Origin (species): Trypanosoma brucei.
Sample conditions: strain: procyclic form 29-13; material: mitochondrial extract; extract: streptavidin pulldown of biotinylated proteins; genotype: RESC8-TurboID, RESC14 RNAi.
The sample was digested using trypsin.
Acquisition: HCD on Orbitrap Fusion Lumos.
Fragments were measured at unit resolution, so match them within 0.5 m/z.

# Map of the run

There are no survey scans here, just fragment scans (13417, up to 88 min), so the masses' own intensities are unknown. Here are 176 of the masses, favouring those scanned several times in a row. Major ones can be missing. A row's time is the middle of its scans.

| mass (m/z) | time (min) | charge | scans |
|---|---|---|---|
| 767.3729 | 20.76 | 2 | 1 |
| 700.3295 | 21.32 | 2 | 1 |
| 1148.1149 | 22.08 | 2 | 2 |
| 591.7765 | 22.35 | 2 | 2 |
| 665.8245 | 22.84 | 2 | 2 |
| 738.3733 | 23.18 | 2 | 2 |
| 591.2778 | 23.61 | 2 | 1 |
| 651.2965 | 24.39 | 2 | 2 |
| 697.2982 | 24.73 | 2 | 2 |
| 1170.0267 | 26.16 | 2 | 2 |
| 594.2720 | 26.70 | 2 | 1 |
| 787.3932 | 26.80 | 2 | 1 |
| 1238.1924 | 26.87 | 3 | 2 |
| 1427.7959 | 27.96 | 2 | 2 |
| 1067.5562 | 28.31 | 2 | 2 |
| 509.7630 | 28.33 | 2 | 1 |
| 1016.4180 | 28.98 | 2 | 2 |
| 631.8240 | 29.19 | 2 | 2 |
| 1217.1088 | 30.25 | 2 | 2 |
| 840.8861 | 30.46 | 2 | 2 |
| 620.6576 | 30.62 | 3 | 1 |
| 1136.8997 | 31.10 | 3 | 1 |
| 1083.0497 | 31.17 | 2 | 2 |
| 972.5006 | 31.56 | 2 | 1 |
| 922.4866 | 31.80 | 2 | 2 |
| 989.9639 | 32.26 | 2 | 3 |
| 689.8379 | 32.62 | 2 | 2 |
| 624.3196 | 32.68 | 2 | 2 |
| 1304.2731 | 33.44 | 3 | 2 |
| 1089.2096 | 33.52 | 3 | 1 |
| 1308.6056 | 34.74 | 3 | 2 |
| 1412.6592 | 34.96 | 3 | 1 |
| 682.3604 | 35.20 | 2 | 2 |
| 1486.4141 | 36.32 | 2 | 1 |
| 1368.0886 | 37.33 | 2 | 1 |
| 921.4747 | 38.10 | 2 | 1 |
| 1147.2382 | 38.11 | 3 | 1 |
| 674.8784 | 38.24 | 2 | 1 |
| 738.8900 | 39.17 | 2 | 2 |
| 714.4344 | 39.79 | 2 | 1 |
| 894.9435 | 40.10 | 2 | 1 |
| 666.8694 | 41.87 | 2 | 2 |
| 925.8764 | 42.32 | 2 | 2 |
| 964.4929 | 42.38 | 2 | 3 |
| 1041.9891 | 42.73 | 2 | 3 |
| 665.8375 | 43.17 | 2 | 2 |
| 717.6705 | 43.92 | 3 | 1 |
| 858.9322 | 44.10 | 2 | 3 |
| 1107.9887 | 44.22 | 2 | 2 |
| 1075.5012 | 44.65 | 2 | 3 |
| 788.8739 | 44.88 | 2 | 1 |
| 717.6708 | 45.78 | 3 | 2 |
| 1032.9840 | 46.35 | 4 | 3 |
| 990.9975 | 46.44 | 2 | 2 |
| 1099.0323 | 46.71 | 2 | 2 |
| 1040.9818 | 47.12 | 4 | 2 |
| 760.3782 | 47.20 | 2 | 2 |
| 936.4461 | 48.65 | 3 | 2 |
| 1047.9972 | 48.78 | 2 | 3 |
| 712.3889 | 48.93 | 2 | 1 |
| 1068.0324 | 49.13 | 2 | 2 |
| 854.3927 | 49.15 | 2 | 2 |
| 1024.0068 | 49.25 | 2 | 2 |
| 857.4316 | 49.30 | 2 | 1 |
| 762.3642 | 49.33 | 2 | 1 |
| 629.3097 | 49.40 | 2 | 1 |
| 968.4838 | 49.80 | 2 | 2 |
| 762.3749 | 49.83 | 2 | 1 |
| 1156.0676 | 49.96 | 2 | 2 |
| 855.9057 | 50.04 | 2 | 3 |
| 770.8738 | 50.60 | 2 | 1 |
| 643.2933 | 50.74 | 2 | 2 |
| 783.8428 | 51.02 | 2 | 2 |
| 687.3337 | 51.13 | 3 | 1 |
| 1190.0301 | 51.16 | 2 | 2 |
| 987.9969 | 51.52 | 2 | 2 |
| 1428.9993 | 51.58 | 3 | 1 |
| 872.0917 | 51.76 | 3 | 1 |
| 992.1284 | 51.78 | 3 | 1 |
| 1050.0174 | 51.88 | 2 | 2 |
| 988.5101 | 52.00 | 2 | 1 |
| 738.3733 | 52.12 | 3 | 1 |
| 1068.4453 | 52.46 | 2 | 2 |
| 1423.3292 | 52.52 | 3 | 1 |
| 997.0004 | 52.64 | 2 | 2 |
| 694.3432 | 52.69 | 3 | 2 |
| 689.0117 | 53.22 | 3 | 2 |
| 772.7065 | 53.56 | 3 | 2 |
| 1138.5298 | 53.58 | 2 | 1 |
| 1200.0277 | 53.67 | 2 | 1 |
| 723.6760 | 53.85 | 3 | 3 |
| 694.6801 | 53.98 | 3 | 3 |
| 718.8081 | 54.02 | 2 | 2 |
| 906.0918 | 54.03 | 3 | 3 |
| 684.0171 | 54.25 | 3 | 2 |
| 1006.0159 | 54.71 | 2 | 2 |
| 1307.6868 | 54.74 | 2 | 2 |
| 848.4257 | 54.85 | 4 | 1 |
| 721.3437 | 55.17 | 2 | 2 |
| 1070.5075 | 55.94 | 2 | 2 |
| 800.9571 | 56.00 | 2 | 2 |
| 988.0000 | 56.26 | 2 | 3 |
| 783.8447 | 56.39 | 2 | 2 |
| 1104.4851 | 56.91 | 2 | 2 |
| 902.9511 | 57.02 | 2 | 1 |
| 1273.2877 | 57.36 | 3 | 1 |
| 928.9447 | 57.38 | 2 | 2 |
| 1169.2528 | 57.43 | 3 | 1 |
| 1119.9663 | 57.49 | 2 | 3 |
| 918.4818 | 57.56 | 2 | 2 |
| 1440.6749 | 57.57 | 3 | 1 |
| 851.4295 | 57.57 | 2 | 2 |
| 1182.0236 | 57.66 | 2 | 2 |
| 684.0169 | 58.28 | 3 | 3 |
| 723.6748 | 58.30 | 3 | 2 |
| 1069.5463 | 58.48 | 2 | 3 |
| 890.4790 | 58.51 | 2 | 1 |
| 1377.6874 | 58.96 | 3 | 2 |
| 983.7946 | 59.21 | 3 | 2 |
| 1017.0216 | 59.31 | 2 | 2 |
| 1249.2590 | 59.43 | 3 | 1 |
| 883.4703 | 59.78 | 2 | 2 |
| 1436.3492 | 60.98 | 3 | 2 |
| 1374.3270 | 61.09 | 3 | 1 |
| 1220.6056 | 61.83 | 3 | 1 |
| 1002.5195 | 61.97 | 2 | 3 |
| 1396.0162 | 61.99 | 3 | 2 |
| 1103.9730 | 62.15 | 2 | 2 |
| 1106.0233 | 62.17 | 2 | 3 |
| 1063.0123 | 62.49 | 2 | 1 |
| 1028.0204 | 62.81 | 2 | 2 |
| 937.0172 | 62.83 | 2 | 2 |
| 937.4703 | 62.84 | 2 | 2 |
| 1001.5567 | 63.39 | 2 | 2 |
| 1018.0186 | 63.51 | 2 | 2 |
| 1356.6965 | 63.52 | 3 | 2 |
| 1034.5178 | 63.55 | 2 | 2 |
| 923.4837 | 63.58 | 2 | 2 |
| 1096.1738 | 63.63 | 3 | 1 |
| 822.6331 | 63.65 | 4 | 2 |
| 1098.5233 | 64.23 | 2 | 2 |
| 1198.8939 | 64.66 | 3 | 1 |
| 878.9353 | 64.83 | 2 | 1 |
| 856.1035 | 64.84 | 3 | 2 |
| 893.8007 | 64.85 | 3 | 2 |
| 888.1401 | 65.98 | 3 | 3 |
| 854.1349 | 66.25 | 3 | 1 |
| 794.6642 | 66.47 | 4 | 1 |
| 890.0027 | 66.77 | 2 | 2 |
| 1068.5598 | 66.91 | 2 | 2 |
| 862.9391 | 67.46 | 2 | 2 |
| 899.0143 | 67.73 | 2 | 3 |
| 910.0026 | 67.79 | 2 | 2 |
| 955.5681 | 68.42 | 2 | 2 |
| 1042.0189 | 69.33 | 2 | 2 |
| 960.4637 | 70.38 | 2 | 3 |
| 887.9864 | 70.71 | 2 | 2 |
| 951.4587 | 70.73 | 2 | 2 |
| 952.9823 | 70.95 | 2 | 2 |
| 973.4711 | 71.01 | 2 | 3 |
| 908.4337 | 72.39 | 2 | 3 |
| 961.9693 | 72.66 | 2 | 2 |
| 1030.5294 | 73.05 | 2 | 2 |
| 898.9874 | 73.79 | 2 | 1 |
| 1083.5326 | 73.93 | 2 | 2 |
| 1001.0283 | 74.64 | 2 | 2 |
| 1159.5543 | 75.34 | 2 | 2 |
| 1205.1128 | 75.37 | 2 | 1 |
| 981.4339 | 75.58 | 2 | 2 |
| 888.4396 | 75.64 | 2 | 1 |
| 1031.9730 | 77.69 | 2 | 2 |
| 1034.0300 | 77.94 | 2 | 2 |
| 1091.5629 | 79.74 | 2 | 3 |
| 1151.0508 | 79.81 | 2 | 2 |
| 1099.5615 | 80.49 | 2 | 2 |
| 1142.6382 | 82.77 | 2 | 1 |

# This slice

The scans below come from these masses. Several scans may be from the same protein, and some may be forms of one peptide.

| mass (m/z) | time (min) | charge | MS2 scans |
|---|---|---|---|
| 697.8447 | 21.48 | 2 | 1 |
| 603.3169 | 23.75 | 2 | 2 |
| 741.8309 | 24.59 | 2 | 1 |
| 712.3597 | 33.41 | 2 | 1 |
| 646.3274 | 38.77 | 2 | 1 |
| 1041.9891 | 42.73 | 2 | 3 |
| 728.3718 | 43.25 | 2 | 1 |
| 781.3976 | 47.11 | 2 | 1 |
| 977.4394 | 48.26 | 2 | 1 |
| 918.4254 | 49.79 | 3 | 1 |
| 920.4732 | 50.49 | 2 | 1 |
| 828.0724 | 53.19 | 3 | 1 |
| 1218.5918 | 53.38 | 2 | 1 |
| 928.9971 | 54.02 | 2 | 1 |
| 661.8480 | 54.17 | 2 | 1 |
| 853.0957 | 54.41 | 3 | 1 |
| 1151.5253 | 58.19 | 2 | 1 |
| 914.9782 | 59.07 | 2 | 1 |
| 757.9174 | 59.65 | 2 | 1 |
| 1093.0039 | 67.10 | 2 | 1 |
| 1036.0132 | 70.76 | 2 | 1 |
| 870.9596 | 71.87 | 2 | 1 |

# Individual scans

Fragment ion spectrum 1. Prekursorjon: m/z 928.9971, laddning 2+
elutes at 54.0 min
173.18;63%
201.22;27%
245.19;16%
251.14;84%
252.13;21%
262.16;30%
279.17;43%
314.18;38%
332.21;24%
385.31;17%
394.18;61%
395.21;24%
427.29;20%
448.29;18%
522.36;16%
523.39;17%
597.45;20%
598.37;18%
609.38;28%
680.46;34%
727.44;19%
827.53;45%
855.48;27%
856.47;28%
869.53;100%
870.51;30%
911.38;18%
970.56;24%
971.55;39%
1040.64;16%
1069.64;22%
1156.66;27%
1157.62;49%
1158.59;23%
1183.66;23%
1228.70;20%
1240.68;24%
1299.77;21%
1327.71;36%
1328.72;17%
Best hit: LMSLLASTGNPPNITAEK
How sure: fairly high
Matched peaks:
- y4, 448.29
- y8, 869.53
- y10, 1040.64
- y12, 1228.70
- y13, 1299.77
- b2, 245.19
- b3, 332.21
- b3-18, 314.18
- b4-18, 427.29
- b9-18, 856.47
- b10-18, 970.56
- b10-17, 971.55
- y8 M+1, 870.51

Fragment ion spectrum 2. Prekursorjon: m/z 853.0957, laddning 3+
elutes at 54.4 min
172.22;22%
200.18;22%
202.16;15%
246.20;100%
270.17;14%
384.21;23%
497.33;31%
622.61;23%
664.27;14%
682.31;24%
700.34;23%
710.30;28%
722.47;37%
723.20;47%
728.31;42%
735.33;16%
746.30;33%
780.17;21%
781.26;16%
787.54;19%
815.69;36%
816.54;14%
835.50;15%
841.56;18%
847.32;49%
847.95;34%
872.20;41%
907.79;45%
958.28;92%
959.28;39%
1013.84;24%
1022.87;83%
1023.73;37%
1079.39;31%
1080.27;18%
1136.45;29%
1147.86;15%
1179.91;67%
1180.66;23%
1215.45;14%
Best hit: QASNLETAIADAEQRGDNALKDAR
How sure: high
Matched peaks:
- y2, 246.20
- y7, 787.54
- y11^2, 622.61
- y14^2, 780.17
- y15^2, 815.69
- y16^2, 872.20
- y17^2, 907.79
- y18^2, 958.28
- y19^2, 1022.87
- y19^3, 682.31
- y20^2, 1079.39
- y21^2, 1136.45
- y22^2, 1179.91
- y23^2, 1215.45
- b2, 200.18
- b3-17, 270.17
- b4-17, 384.21
- b22-18^2, 1147.86
- a2, 172.22
- precursor-18^3, 847.32

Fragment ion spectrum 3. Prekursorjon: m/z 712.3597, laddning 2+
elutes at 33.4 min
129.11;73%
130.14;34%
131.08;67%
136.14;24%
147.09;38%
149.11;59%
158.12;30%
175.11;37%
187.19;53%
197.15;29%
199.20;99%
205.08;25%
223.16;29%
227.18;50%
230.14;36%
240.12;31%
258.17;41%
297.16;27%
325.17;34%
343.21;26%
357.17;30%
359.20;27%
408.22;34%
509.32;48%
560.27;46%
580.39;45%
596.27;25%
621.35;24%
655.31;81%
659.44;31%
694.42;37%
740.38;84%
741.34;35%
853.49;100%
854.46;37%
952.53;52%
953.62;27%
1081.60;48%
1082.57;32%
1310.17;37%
Best hit: LTQEVLC[Carbamidomethyl]ATSSSK
How sure: high
Matched peaks:
- y1, 147.09
- y4, 408.22
- y5, 509.32
- y6, 580.39
- y7, 740.38
- y8, 853.49
- y9, 952.53
- y10, 1081.60
- b3, 343.21
- y1-18, 129.11
- y11-18^2, 596.27
- b2-18, 197.15
- b3-18, 325.17
- a2, 187.19
- y7 M+1, 741.34
- y8 M+1, 854.46
- y9 M+1, 953.62
- y10 M+1, 1082.57

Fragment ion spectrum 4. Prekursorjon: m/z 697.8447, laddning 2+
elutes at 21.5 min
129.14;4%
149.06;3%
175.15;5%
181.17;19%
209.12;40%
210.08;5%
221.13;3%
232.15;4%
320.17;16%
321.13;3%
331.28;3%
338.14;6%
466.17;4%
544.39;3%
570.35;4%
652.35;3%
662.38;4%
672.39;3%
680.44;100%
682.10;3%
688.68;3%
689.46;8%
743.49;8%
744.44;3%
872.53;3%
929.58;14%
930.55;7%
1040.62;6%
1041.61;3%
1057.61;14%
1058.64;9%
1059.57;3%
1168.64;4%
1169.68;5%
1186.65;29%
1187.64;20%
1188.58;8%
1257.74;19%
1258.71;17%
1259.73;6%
Best hit: HAEQGEAQNVVGR
How sure: high
Matched peaks:
- y1, 175.15
- y2, 232.15
- y3, 331.28
- y5, 544.39
- y6, 672.39
- y7, 743.49
- y8, 872.53
- y9, 929.58
- y10, 1057.61
- y11, 1186.65
- y12, 1257.74
- b2, 209.12
- b3, 338.14
- b4, 466.17
- b6, 652.35
- y10-17, 1040.62
- y11-18, 1168.64
- y11-17, 1169.68
- b3-18, 320.17
- a2, 181.17
- y7 M+1, 744.44
- y9 M+1, 930.55
- y10-17 M+1, 1041.61
- y10 M+1, 1058.64
- y11 M+1, 1187.64
- y12 M+1, 1258.71

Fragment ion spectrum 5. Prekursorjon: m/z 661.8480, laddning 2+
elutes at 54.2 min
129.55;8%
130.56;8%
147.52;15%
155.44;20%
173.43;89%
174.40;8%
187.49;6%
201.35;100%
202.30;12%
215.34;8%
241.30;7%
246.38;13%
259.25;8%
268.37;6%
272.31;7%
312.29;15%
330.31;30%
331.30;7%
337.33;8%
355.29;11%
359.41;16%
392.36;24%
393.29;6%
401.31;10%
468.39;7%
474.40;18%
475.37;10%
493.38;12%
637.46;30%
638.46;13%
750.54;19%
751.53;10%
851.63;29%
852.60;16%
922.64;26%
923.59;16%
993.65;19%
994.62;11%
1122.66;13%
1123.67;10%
Best hit: AEEAATLYDLVK
How sure: high
Matched peaks:
- y2, 246.38
- y3, 359.41
- y4, 474.40
- y5, 637.46
- y6, 750.54
- y7, 851.63
- y8, 922.64
- y9, 993.65
- y10, 1122.66
- b2, 201.35
- b3, 330.31
- b4, 401.31
- b3-18, 312.29
- y5 M+1, 638.46
- y6 M+1, 751.53
- y7 M+1, 852.60
- y8 M+1, 923.59
- y9 M+1, 994.62
- y10 M+1, 1123.67

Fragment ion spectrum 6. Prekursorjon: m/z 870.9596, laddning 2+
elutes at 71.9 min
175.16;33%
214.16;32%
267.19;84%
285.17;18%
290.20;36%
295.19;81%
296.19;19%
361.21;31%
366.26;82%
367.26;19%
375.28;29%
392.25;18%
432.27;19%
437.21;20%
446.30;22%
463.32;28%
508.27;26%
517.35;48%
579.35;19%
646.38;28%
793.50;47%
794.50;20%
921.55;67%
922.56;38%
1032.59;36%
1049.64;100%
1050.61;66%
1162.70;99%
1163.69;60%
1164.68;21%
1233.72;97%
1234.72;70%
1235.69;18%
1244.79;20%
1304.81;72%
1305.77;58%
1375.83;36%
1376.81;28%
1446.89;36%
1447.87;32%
Best hit: FFAAAALQQFEAASIR
How sure: high
Matched peaks:
- y1, 175.16
- y3, 375.28
- y4, 446.30
- y5, 517.35
- y6, 646.38
- y7, 793.50
- y8, 921.55
- y9, 1049.64
- y10, 1162.70
- y11, 1233.72
- y12, 1304.81
- y13, 1375.83
- y14, 1446.89
- b2, 295.19
- b3, 366.26
- b4, 437.21
- b5, 508.27
- b6, 579.35
- y9-17, 1032.59
- a2, 267.19
- b3 M+1, 367.26
- y7 M+1, 794.50
- y8 M+1, 922.56
- y9 M+1, 1050.61
- y10 M+1, 1163.69
- y11 M+1, 1234.72
- y12 M+1, 1305.77
- y13 M+1, 1376.81
- y14 M+1, 1447.87

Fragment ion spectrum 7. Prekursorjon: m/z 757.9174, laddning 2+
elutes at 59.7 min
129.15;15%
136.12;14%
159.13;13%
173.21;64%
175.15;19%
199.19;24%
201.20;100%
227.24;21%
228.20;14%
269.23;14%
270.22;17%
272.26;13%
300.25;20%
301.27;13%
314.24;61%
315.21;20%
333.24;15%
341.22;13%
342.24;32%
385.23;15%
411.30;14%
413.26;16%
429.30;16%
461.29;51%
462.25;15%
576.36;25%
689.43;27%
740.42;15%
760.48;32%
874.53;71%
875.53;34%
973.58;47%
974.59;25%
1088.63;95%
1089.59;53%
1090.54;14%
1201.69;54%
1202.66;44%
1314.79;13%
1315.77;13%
Best hit: SLLLDVNALDQASR
How sure: high
Matched peaks:
- y1, 175.15
- y3, 333.24
- y4, 461.29
- y5, 576.36
- y6, 689.43
- y7, 760.48
- y8, 874.53
- y9, 973.58
- y10, 1088.63
- y11, 1201.69
- y12, 1314.79
- b2, 201.20
- b3, 314.24
- a2, 173.21
- y4 M+1, 462.25
- y8 M+1, 875.53
- y9 M+1, 974.59
- y10 M+1, 1089.59
- y11 M+1, 1202.66
- y12 M+1, 1315.77

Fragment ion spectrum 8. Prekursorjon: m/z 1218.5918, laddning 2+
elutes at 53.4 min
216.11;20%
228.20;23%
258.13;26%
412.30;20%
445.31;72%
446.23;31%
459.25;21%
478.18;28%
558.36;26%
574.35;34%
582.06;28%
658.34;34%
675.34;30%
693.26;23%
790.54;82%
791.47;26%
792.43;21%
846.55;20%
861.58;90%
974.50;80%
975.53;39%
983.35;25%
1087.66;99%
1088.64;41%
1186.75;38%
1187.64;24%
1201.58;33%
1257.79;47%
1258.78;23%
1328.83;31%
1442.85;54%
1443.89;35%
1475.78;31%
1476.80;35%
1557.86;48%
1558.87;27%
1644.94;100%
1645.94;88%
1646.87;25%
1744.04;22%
Best hit: TTDC[Carbamidomethyl]SQVSDGGAAVILASEEGLQK
How sure: high
Matched peaks:
- y4, 445.31
- y5, 574.35
- y7, 790.54
- y8, 861.58
- y9, 974.50
- y10, 1087.66
- y11, 1186.75
- y12, 1257.79
- y13, 1328.83
- y15, 1442.85
- y16, 1557.86
- y17, 1644.94
- y18, 1744.04
- b4, 478.18
- b6, 693.26
- b17, 1646.87
- y2-17, 258.13
- b6-18, 675.34
- y7 M+1, 791.47
- y9 M+1, 975.53
- y10 M+1, 1088.64
- y11 M+1, 1187.64
- y12 M+1, 1258.78
- y15 M+1, 1443.89
- y16 M+1, 1558.87
- y17 M+1, 1645.94

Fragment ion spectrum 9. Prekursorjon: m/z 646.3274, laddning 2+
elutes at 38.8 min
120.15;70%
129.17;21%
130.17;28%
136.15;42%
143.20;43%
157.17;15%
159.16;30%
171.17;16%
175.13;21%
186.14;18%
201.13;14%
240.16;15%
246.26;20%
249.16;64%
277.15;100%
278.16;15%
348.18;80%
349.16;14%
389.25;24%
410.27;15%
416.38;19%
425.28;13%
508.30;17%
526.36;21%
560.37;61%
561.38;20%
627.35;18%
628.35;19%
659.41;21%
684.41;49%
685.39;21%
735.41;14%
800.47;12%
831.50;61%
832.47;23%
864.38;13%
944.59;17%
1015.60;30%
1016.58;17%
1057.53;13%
Best hit: FEALFGTHNQK
How sure: high
Matched peaks:
- y3, 389.25
- y4, 526.36
- y5, 627.35
- y6, 684.41
- y7, 831.50
- y7^2, 416.38
- y8, 944.59
- y9, 1015.60
- b2, 277.15
- b3, 348.18
- y1-18, 129.17
- y1-17, 130.17
- a2, 249.16
- y4-18 or y9^2, 508.30
- y6 M+1, 685.39
- y7 M+1, 832.47
- y9 M+1, 1016.58

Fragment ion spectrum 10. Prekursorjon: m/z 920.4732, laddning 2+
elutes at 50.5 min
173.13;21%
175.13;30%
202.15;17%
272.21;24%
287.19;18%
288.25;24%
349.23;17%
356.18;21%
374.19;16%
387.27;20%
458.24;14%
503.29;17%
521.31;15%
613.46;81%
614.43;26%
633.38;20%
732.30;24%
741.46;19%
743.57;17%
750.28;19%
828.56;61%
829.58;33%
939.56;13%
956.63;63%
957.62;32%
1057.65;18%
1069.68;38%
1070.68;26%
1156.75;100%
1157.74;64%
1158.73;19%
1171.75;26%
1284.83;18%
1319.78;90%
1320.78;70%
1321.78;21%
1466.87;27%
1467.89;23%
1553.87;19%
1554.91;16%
Best hit: TANSFYSLQSQPEVLR
How sure: high
Matched peaks:
- y1, 175.13
- y2, 288.25
- y3, 387.27
- y5, 613.46
- y6, 741.46
- y7, 828.56
- y8, 956.63
- y9, 1069.68
- y10, 1156.75
- y11, 1319.78
- y12, 1466.87
- y13, 1553.87
- b2, 173.13
- b3, 287.19
- b4, 374.19
- b5, 521.31
- y8-17, 939.56
- b4-18, 356.18
- b5-18, 503.29
- y5 M+1, 614.43
- y7 M+1, 829.58
- y8 M+1, 957.62
- y9 M+1, 1070.68
- y10 M+1, 1157.74
- y11 M+1, 1320.78
- y12 M+1, 1467.89
- y13 M+1, 1554.91

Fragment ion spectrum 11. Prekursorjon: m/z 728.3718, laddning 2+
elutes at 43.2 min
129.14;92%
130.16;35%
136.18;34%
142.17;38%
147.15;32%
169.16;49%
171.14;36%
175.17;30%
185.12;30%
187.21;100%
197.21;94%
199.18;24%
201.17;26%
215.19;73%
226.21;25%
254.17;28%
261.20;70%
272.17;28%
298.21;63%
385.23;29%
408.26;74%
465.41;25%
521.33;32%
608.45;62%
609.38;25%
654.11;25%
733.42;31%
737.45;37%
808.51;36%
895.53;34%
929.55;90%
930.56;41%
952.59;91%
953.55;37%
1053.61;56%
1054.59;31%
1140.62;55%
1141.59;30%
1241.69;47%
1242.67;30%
Best hit: LTTSTGSAESLFNK
How sure: high
Matched peaks:
- y1, 147.15
- y2, 261.20
- y3, 408.26
- y4, 521.33
- y5, 608.45
- y6, 737.45
- y7, 808.51
- y8, 895.53
- y9, 952.59
- y10, 1053.61
- y11, 1140.62
- y12, 1241.69
- b2, 215.19
- y1-18, 129.14
- b2-18, 197.21
- b3-18, 298.21
- b4-18, 385.23
- a2, 187.21
- y5 M+1, 609.38
- y9 M+1, 953.55
- y10 M+1, 1054.59
- y11 M+1, 1141.59
- y12 M+1, 1242.67

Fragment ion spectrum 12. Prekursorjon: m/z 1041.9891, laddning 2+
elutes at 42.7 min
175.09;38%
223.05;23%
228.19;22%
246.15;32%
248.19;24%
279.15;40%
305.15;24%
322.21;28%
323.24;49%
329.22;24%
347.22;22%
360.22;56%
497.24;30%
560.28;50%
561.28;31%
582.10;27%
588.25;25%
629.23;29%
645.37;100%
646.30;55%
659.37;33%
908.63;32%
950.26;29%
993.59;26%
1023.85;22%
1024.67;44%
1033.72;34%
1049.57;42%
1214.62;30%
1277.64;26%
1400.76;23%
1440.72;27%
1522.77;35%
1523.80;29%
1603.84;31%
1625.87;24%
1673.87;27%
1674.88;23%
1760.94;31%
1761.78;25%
Best hit: no confident match

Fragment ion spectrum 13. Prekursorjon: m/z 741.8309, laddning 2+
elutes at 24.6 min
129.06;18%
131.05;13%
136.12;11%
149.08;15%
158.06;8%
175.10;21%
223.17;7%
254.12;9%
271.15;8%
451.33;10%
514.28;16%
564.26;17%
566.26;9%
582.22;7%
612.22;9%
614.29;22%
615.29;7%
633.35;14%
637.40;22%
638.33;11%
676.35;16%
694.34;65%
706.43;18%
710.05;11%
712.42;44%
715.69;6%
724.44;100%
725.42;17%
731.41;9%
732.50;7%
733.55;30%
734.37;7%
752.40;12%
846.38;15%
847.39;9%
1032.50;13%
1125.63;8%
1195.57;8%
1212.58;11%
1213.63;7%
Best hit: NRSEEDDGEYIR
How sure: high
Matched peaks:
- y1, 175.10
- y3, 451.33
- y5, 637.40
- y6, 752.40
- y9, 1125.63
- y10, 1212.58
- b6, 731.41
- b7, 846.38
- b9, 1032.50
- y1-17, 158.06
- b2-17, 254.12
- b10 or y10-17, 1195.57
- immonium Y, 136.12
- y5 M+1, 638.33
- b7 M+1, 847.39
- y10 M+1, 1213.63

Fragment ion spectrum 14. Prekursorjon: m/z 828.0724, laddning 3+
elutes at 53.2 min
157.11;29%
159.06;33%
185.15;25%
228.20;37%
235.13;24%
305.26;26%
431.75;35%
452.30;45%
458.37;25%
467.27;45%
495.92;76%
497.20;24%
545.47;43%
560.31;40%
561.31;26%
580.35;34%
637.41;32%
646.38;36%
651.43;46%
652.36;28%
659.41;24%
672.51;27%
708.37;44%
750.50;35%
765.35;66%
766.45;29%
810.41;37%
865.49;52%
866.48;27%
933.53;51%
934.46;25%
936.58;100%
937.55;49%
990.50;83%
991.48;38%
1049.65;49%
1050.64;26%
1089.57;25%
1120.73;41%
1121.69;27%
Best hit: HPDGTAEGPAGVDSAAIADVAQFSAK
How sure: high
Matched peaks:
- y3, 305.26
- y4, 452.30
- y5, 580.35
- y6, 651.43
- y7, 750.50
- y8, 865.49
- y9, 936.58
- y10, 1049.65
- y11, 1120.73
- b2, 235.13
- b7, 708.37
- b8, 765.35
- b9^2, 431.75
- b10, 933.53
- b10^2, 467.27
- b11, 990.50
- b11^2, 495.92
- b12, 1089.57
- b12^2, 545.47
- b14^2, 646.38
- b10-18^2, 458.37
- b14-18^2, 637.41
- b8 M+1, 766.45
- y8 M+1, 866.48
- b10 M+1, 934.46
- y9 M+1, 937.55
- b11 M+1, 991.48
- y10 M+1, 1050.64
- y11 M+1, 1121.69

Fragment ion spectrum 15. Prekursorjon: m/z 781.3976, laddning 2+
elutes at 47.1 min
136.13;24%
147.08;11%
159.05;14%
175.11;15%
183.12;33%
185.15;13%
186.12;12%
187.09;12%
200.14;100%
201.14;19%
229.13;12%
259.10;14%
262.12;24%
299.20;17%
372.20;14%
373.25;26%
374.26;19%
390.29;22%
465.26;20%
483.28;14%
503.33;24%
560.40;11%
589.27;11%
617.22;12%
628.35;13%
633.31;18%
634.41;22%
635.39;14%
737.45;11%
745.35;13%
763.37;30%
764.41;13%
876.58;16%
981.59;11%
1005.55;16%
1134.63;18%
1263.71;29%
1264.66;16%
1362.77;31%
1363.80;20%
Best hit: AQVEEELEMLKDK
How sure: high
Matched peaks:
- y1, 147.08
- y2, 262.12
- y3, 390.29
- y4, 503.33
- y5, 634.41
- y6, 763.37
- y7, 876.58
- y8, 1005.55
- y9, 1134.63
- y10, 1263.71
- y11, 1362.77
- b2, 200.14
- b3, 299.20
- y3-18, 372.20
- b2-17, 183.12
- y3-17 or y6-18^2, 373.25
- y6 M+1, 764.41
- y10 M+1, 1264.66
- y11 M+1, 1363.80

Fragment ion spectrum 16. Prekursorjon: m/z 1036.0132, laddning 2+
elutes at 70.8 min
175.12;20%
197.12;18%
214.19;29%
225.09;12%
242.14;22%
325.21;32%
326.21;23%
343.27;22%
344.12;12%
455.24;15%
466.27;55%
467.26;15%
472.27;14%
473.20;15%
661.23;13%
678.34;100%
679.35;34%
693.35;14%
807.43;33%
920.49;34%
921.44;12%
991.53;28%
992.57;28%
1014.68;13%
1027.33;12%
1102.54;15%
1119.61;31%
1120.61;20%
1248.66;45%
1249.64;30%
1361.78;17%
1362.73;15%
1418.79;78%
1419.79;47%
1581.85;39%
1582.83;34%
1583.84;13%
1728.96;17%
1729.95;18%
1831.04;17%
Best hit: QLTFYGLEQALEPDYQR
How sure: high
Matched peaks:
- y1, 175.12
- y3, 466.27
- y5, 678.34
- y6, 807.43
- y7, 920.49
- y8, 991.53
- y9, 1119.61
- y10, 1248.66
- y11, 1361.78
- y12, 1418.79
- y13, 1581.85
- y14, 1728.96
- b2, 242.14
- b3, 343.27
- y9-17, 1102.54
- b2-17, 225.09
- b3-18, 325.21
- b4-18, 472.27
- b4-17, 473.20
- b6-17, 693.35
- a2, 214.19
- precursor-18^2, 1027.33
- y3 M+1, 467.26
- y5 M+1, 679.35
- y7 M+1, 921.44
- y9 M+1, 1120.61
- y10 M+1, 1249.64
- y11 M+1, 1362.73
- y12 M+1, 1419.79
- y13 M+1, 1582.83
- y14 M+1, 1729.95

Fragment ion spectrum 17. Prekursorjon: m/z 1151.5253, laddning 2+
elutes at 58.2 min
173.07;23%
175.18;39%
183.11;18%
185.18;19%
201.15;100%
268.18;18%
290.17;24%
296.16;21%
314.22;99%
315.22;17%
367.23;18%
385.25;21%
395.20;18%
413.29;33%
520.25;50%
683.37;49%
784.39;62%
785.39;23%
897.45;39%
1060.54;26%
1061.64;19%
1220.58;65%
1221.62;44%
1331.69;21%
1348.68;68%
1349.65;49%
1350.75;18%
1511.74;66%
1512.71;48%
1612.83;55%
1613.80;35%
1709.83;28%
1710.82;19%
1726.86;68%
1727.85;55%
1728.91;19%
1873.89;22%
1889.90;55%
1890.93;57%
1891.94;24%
Best hit: EAIVYNTYQC[Carbamidomethyl]YLTYTEDR
How sure: high
Matched peaks:
- y1, 175.18
- y2, 290.17
- y4, 520.25
- y5, 683.37
- y6, 784.39
- y7, 897.45
- y8, 1060.54
- y9, 1220.58
- y10, 1348.68
- y11, 1511.74
- y12, 1612.83
- y13, 1726.86
- y14, 1889.90
- b2, 201.15
- b3, 314.22
- b4, 413.29
- y10-17, 1331.69
- y13-17, 1709.83
- b2-18, 183.11
- b3-18, 296.16
- b4-18, 395.20
- a2, 173.07
- a4, 385.25
- y6 M+1, 785.39
- y8 M+1, 1061.64
- y9 M+1, 1221.62
- y10 M+1, 1349.65
- y11 M+1, 1512.71
- y12 M+1, 1613.80
- y13-17 M+1, 1710.82
- y13 M+1, 1727.85
- y14 M+1, 1890.93

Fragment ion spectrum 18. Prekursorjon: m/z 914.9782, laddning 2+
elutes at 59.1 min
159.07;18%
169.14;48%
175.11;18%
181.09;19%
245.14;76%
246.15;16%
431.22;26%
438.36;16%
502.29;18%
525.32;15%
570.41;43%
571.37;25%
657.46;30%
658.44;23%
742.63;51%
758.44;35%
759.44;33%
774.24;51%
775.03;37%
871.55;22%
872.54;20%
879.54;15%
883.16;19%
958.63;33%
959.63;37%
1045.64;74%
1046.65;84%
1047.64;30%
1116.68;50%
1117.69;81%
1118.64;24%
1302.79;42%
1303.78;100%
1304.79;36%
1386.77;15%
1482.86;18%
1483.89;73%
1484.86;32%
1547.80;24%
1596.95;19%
Best hit: APLPM[Oxidation]WASSLTSPQLGR isolated at M+1
How sure: fairly high
Matched peaks:
- y1, 175.11
- y5, 570.41
- y6, 657.46
- y7, 758.44
- y8, 871.55
- y9, 958.63
- y10, 1045.64
- y11, 1116.68
- y12, 1302.79
- y14^2, 774.24
- b2, 169.14
- b14, 1483.89
- b15, 1596.95
- immonium W, 159.07
- b14 M+1, 1484.86

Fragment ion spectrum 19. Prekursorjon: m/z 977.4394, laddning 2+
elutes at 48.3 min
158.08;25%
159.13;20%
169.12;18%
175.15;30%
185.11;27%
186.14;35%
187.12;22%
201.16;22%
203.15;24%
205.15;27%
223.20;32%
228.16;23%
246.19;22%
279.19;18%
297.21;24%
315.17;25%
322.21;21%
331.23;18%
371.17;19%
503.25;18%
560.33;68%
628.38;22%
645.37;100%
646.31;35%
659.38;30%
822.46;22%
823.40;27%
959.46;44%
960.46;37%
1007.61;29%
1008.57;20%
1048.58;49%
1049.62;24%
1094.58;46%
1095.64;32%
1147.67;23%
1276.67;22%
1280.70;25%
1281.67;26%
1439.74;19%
Best hit: AEEGQYEVGC[Carbamidomethyl]SVPPEFR
How sure: high
Matched peaks:
- y1, 175.15
- y2, 322.21
- y5, 645.37
- y9, 1048.58
- y10, 1147.67
- y11, 1276.67
- y12, 1439.74
- b2, 201.16
- y1-17, 158.08
- y5-17, 628.38
- a12, 1281.67
- y5 M+1, 646.31
- y9 M+1, 1049.62

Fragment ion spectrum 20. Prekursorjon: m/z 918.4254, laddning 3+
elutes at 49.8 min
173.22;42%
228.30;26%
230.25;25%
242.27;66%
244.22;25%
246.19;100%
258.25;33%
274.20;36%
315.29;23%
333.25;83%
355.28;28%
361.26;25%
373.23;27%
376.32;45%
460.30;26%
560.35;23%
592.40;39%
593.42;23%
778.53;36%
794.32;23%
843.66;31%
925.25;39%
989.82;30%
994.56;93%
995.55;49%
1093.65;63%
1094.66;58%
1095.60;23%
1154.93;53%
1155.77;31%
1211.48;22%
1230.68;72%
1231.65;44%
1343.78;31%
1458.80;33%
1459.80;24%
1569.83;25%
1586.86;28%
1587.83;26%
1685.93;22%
Best hit: TAC[Carbamidomethyl]LSNEEYVQDLHVSEWSETQK
How sure: high
Matched peaks:
- y3, 376.32
- y5, 592.40
- y6, 778.53
- y8, 994.56
- y9, 1093.65
- y10, 1230.68
- y11, 1343.78
- y12, 1458.80
- y13, 1586.86
- y13^2, 794.32
- y14, 1685.93
- y14^2, 843.66
- y15^2, 925.25
- y16^2, 989.82
- y19^2, 1154.93
- y20^2, 1211.48
- b2, 173.22
- b3, 333.25
- y13-17, 1569.83
- b3-18, 315.29
- y8 M+1, 995.55
- y10 M+1, 1231.65
- y12 M+1, 1459.80
- y13 M+1, 1587.83

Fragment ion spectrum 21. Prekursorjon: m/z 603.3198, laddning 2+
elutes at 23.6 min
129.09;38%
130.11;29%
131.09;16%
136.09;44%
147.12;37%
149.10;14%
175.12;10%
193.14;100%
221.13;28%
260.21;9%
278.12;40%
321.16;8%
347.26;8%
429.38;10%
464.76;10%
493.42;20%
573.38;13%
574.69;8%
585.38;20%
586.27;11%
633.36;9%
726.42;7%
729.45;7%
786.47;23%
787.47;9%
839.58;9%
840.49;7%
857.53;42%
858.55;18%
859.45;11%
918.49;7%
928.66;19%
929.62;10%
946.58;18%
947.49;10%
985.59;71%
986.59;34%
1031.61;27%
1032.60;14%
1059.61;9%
Best hit: GYGAAGRPESIK
How sure: high
Matched peaks:
- y1, 147.12
- y2, 260.21
- y3, 347.26
- y5, 573.38
- y6, 729.45
- y7, 786.47
- y8, 857.53
- y8^2, 429.38
- y9, 928.66
- y10, 985.59
- y10^2, 493.42
- y11^2, 574.69
- b2, 221.13
- b3, 278.12
- b7, 633.36
- b9, 859.45
- b10, 946.58
- b11, 1059.61
- y1-18, 129.09
- y8-18, 839.58
- a2, 193.14
- a4, 321.16
- a10, 918.49
- a11, 1031.61
- y9^2 or b10-18^2, 464.76
- immonium Y, 136.09
- y7 M+1, 787.47
- y8 M+1, 858.55
- y9 M+1, 929.62
- b10 M+1, 947.49
- y10 M+1, 986.59

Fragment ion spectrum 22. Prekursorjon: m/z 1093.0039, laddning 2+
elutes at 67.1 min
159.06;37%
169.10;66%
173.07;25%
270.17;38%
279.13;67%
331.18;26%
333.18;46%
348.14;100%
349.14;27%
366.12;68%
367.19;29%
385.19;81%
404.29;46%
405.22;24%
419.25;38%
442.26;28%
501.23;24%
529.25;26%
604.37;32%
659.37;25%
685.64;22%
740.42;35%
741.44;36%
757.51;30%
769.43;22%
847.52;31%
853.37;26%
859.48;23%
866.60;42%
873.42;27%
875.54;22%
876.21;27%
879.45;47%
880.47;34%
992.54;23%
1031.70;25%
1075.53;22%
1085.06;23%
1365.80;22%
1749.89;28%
Best hit: none found

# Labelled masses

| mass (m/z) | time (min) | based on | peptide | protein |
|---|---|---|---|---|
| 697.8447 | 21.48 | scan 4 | HAEQGEAQNVVGR | H2F1 |
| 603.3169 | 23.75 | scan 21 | GYGAAGRPESIK | 10C8.390 |
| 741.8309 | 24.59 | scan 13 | NRSEEDDGEYIR | Tb04.29M18.620 |
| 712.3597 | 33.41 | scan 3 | LTQEVLC[Carbamidomethyl]ATSSSK | Tb04.29M18.620 |
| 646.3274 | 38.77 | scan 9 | FEALFGTHNQK | Tb07.8P12.290 |
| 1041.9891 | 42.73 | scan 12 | no label | - |
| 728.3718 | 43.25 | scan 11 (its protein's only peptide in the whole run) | LTTSTGSAESLFNK | Tb08.29O9.130 (rests on one peptide) |
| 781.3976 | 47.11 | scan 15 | AQVEEELEMLKDK | PFRA |
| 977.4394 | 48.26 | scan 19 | AEEGQYEVGC[Carbamidomethyl]SVPPEFR | Uncharacterized protein (Q38B62) |
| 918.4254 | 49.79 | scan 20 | TAC[Carbamidomethyl]LSNEEYVQDLHVSEWSETQK | PFRA |
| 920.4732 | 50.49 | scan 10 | TANSFYSLQSQPEVLR | Tb04.29M18.620 |
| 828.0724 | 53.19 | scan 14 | HPDGTAEGPAGVDSAAIADVAQFSAK | H2F1 |
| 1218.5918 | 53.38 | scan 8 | TTDC[Carbamidomethyl]SQVSDGGAAVILASEEGLQK | Tb08.26A17.500 |
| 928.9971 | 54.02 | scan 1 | LMSLLASTGNPPNITAEK | Uncharacterized protein (Q389J4) |
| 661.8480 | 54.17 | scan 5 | AEEAATLYDLVK | Uncharacterized protein (Q38B62) |
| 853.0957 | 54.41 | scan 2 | QASNLETAIADAEQRGDNALKDAR | - |
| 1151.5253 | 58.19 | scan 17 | EAIVYNTYQC[Carbamidomethyl]YLTYTEDR | Tb07.8P12.290 |
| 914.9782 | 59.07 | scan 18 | APLPM[Oxidation]WASSLTSPQLGR isolated at M+1 | Tb04.1D20.170 |
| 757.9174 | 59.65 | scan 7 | SLLLDVNALDQASR | Tb06.3D8.320 |
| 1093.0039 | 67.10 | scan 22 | no label | - |
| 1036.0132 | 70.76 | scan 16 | QLTFYGLEQALEPDYQR | Tb06.26G9.610 |
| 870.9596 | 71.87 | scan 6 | FFAAAALQQFEAASIR | Uncharacterized protein (Q38B62) |

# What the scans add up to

- Scans 3, 10 and 13: 3 peptides of Uncharacterized protein (Tb04.29M18.620, Q583J5). These scans cover residues 196-211, 605-616 and 802-814 of its 831 residues.
- Scans 4 and 14: 2 peptides of REH2-associated factor 1 (H2F1, Q585P3). These scans cover residues 249-274 and 357-369 of its 524 residues.
- Scans 5, 6 and 19: 3 peptides of Uncharacterized protein (Tb10.70.1620, Q38B62). These scans cover residues 445-461, 592-607 and 1272-1283 of its 1361 residues.
- Scans 9 and 17: 2 peptides of Proline dehydrogenase (Tb07.8P12.290, Q57U33). These scans cover residues 367-384 and 455-465 of its 556 residues.
- Scans 15 and 20: 2 peptides of 69 kDa paraflagellar rod protein (PFRA, P22225). These scans cover residues 43-65 and 505-517 of its 600 residues.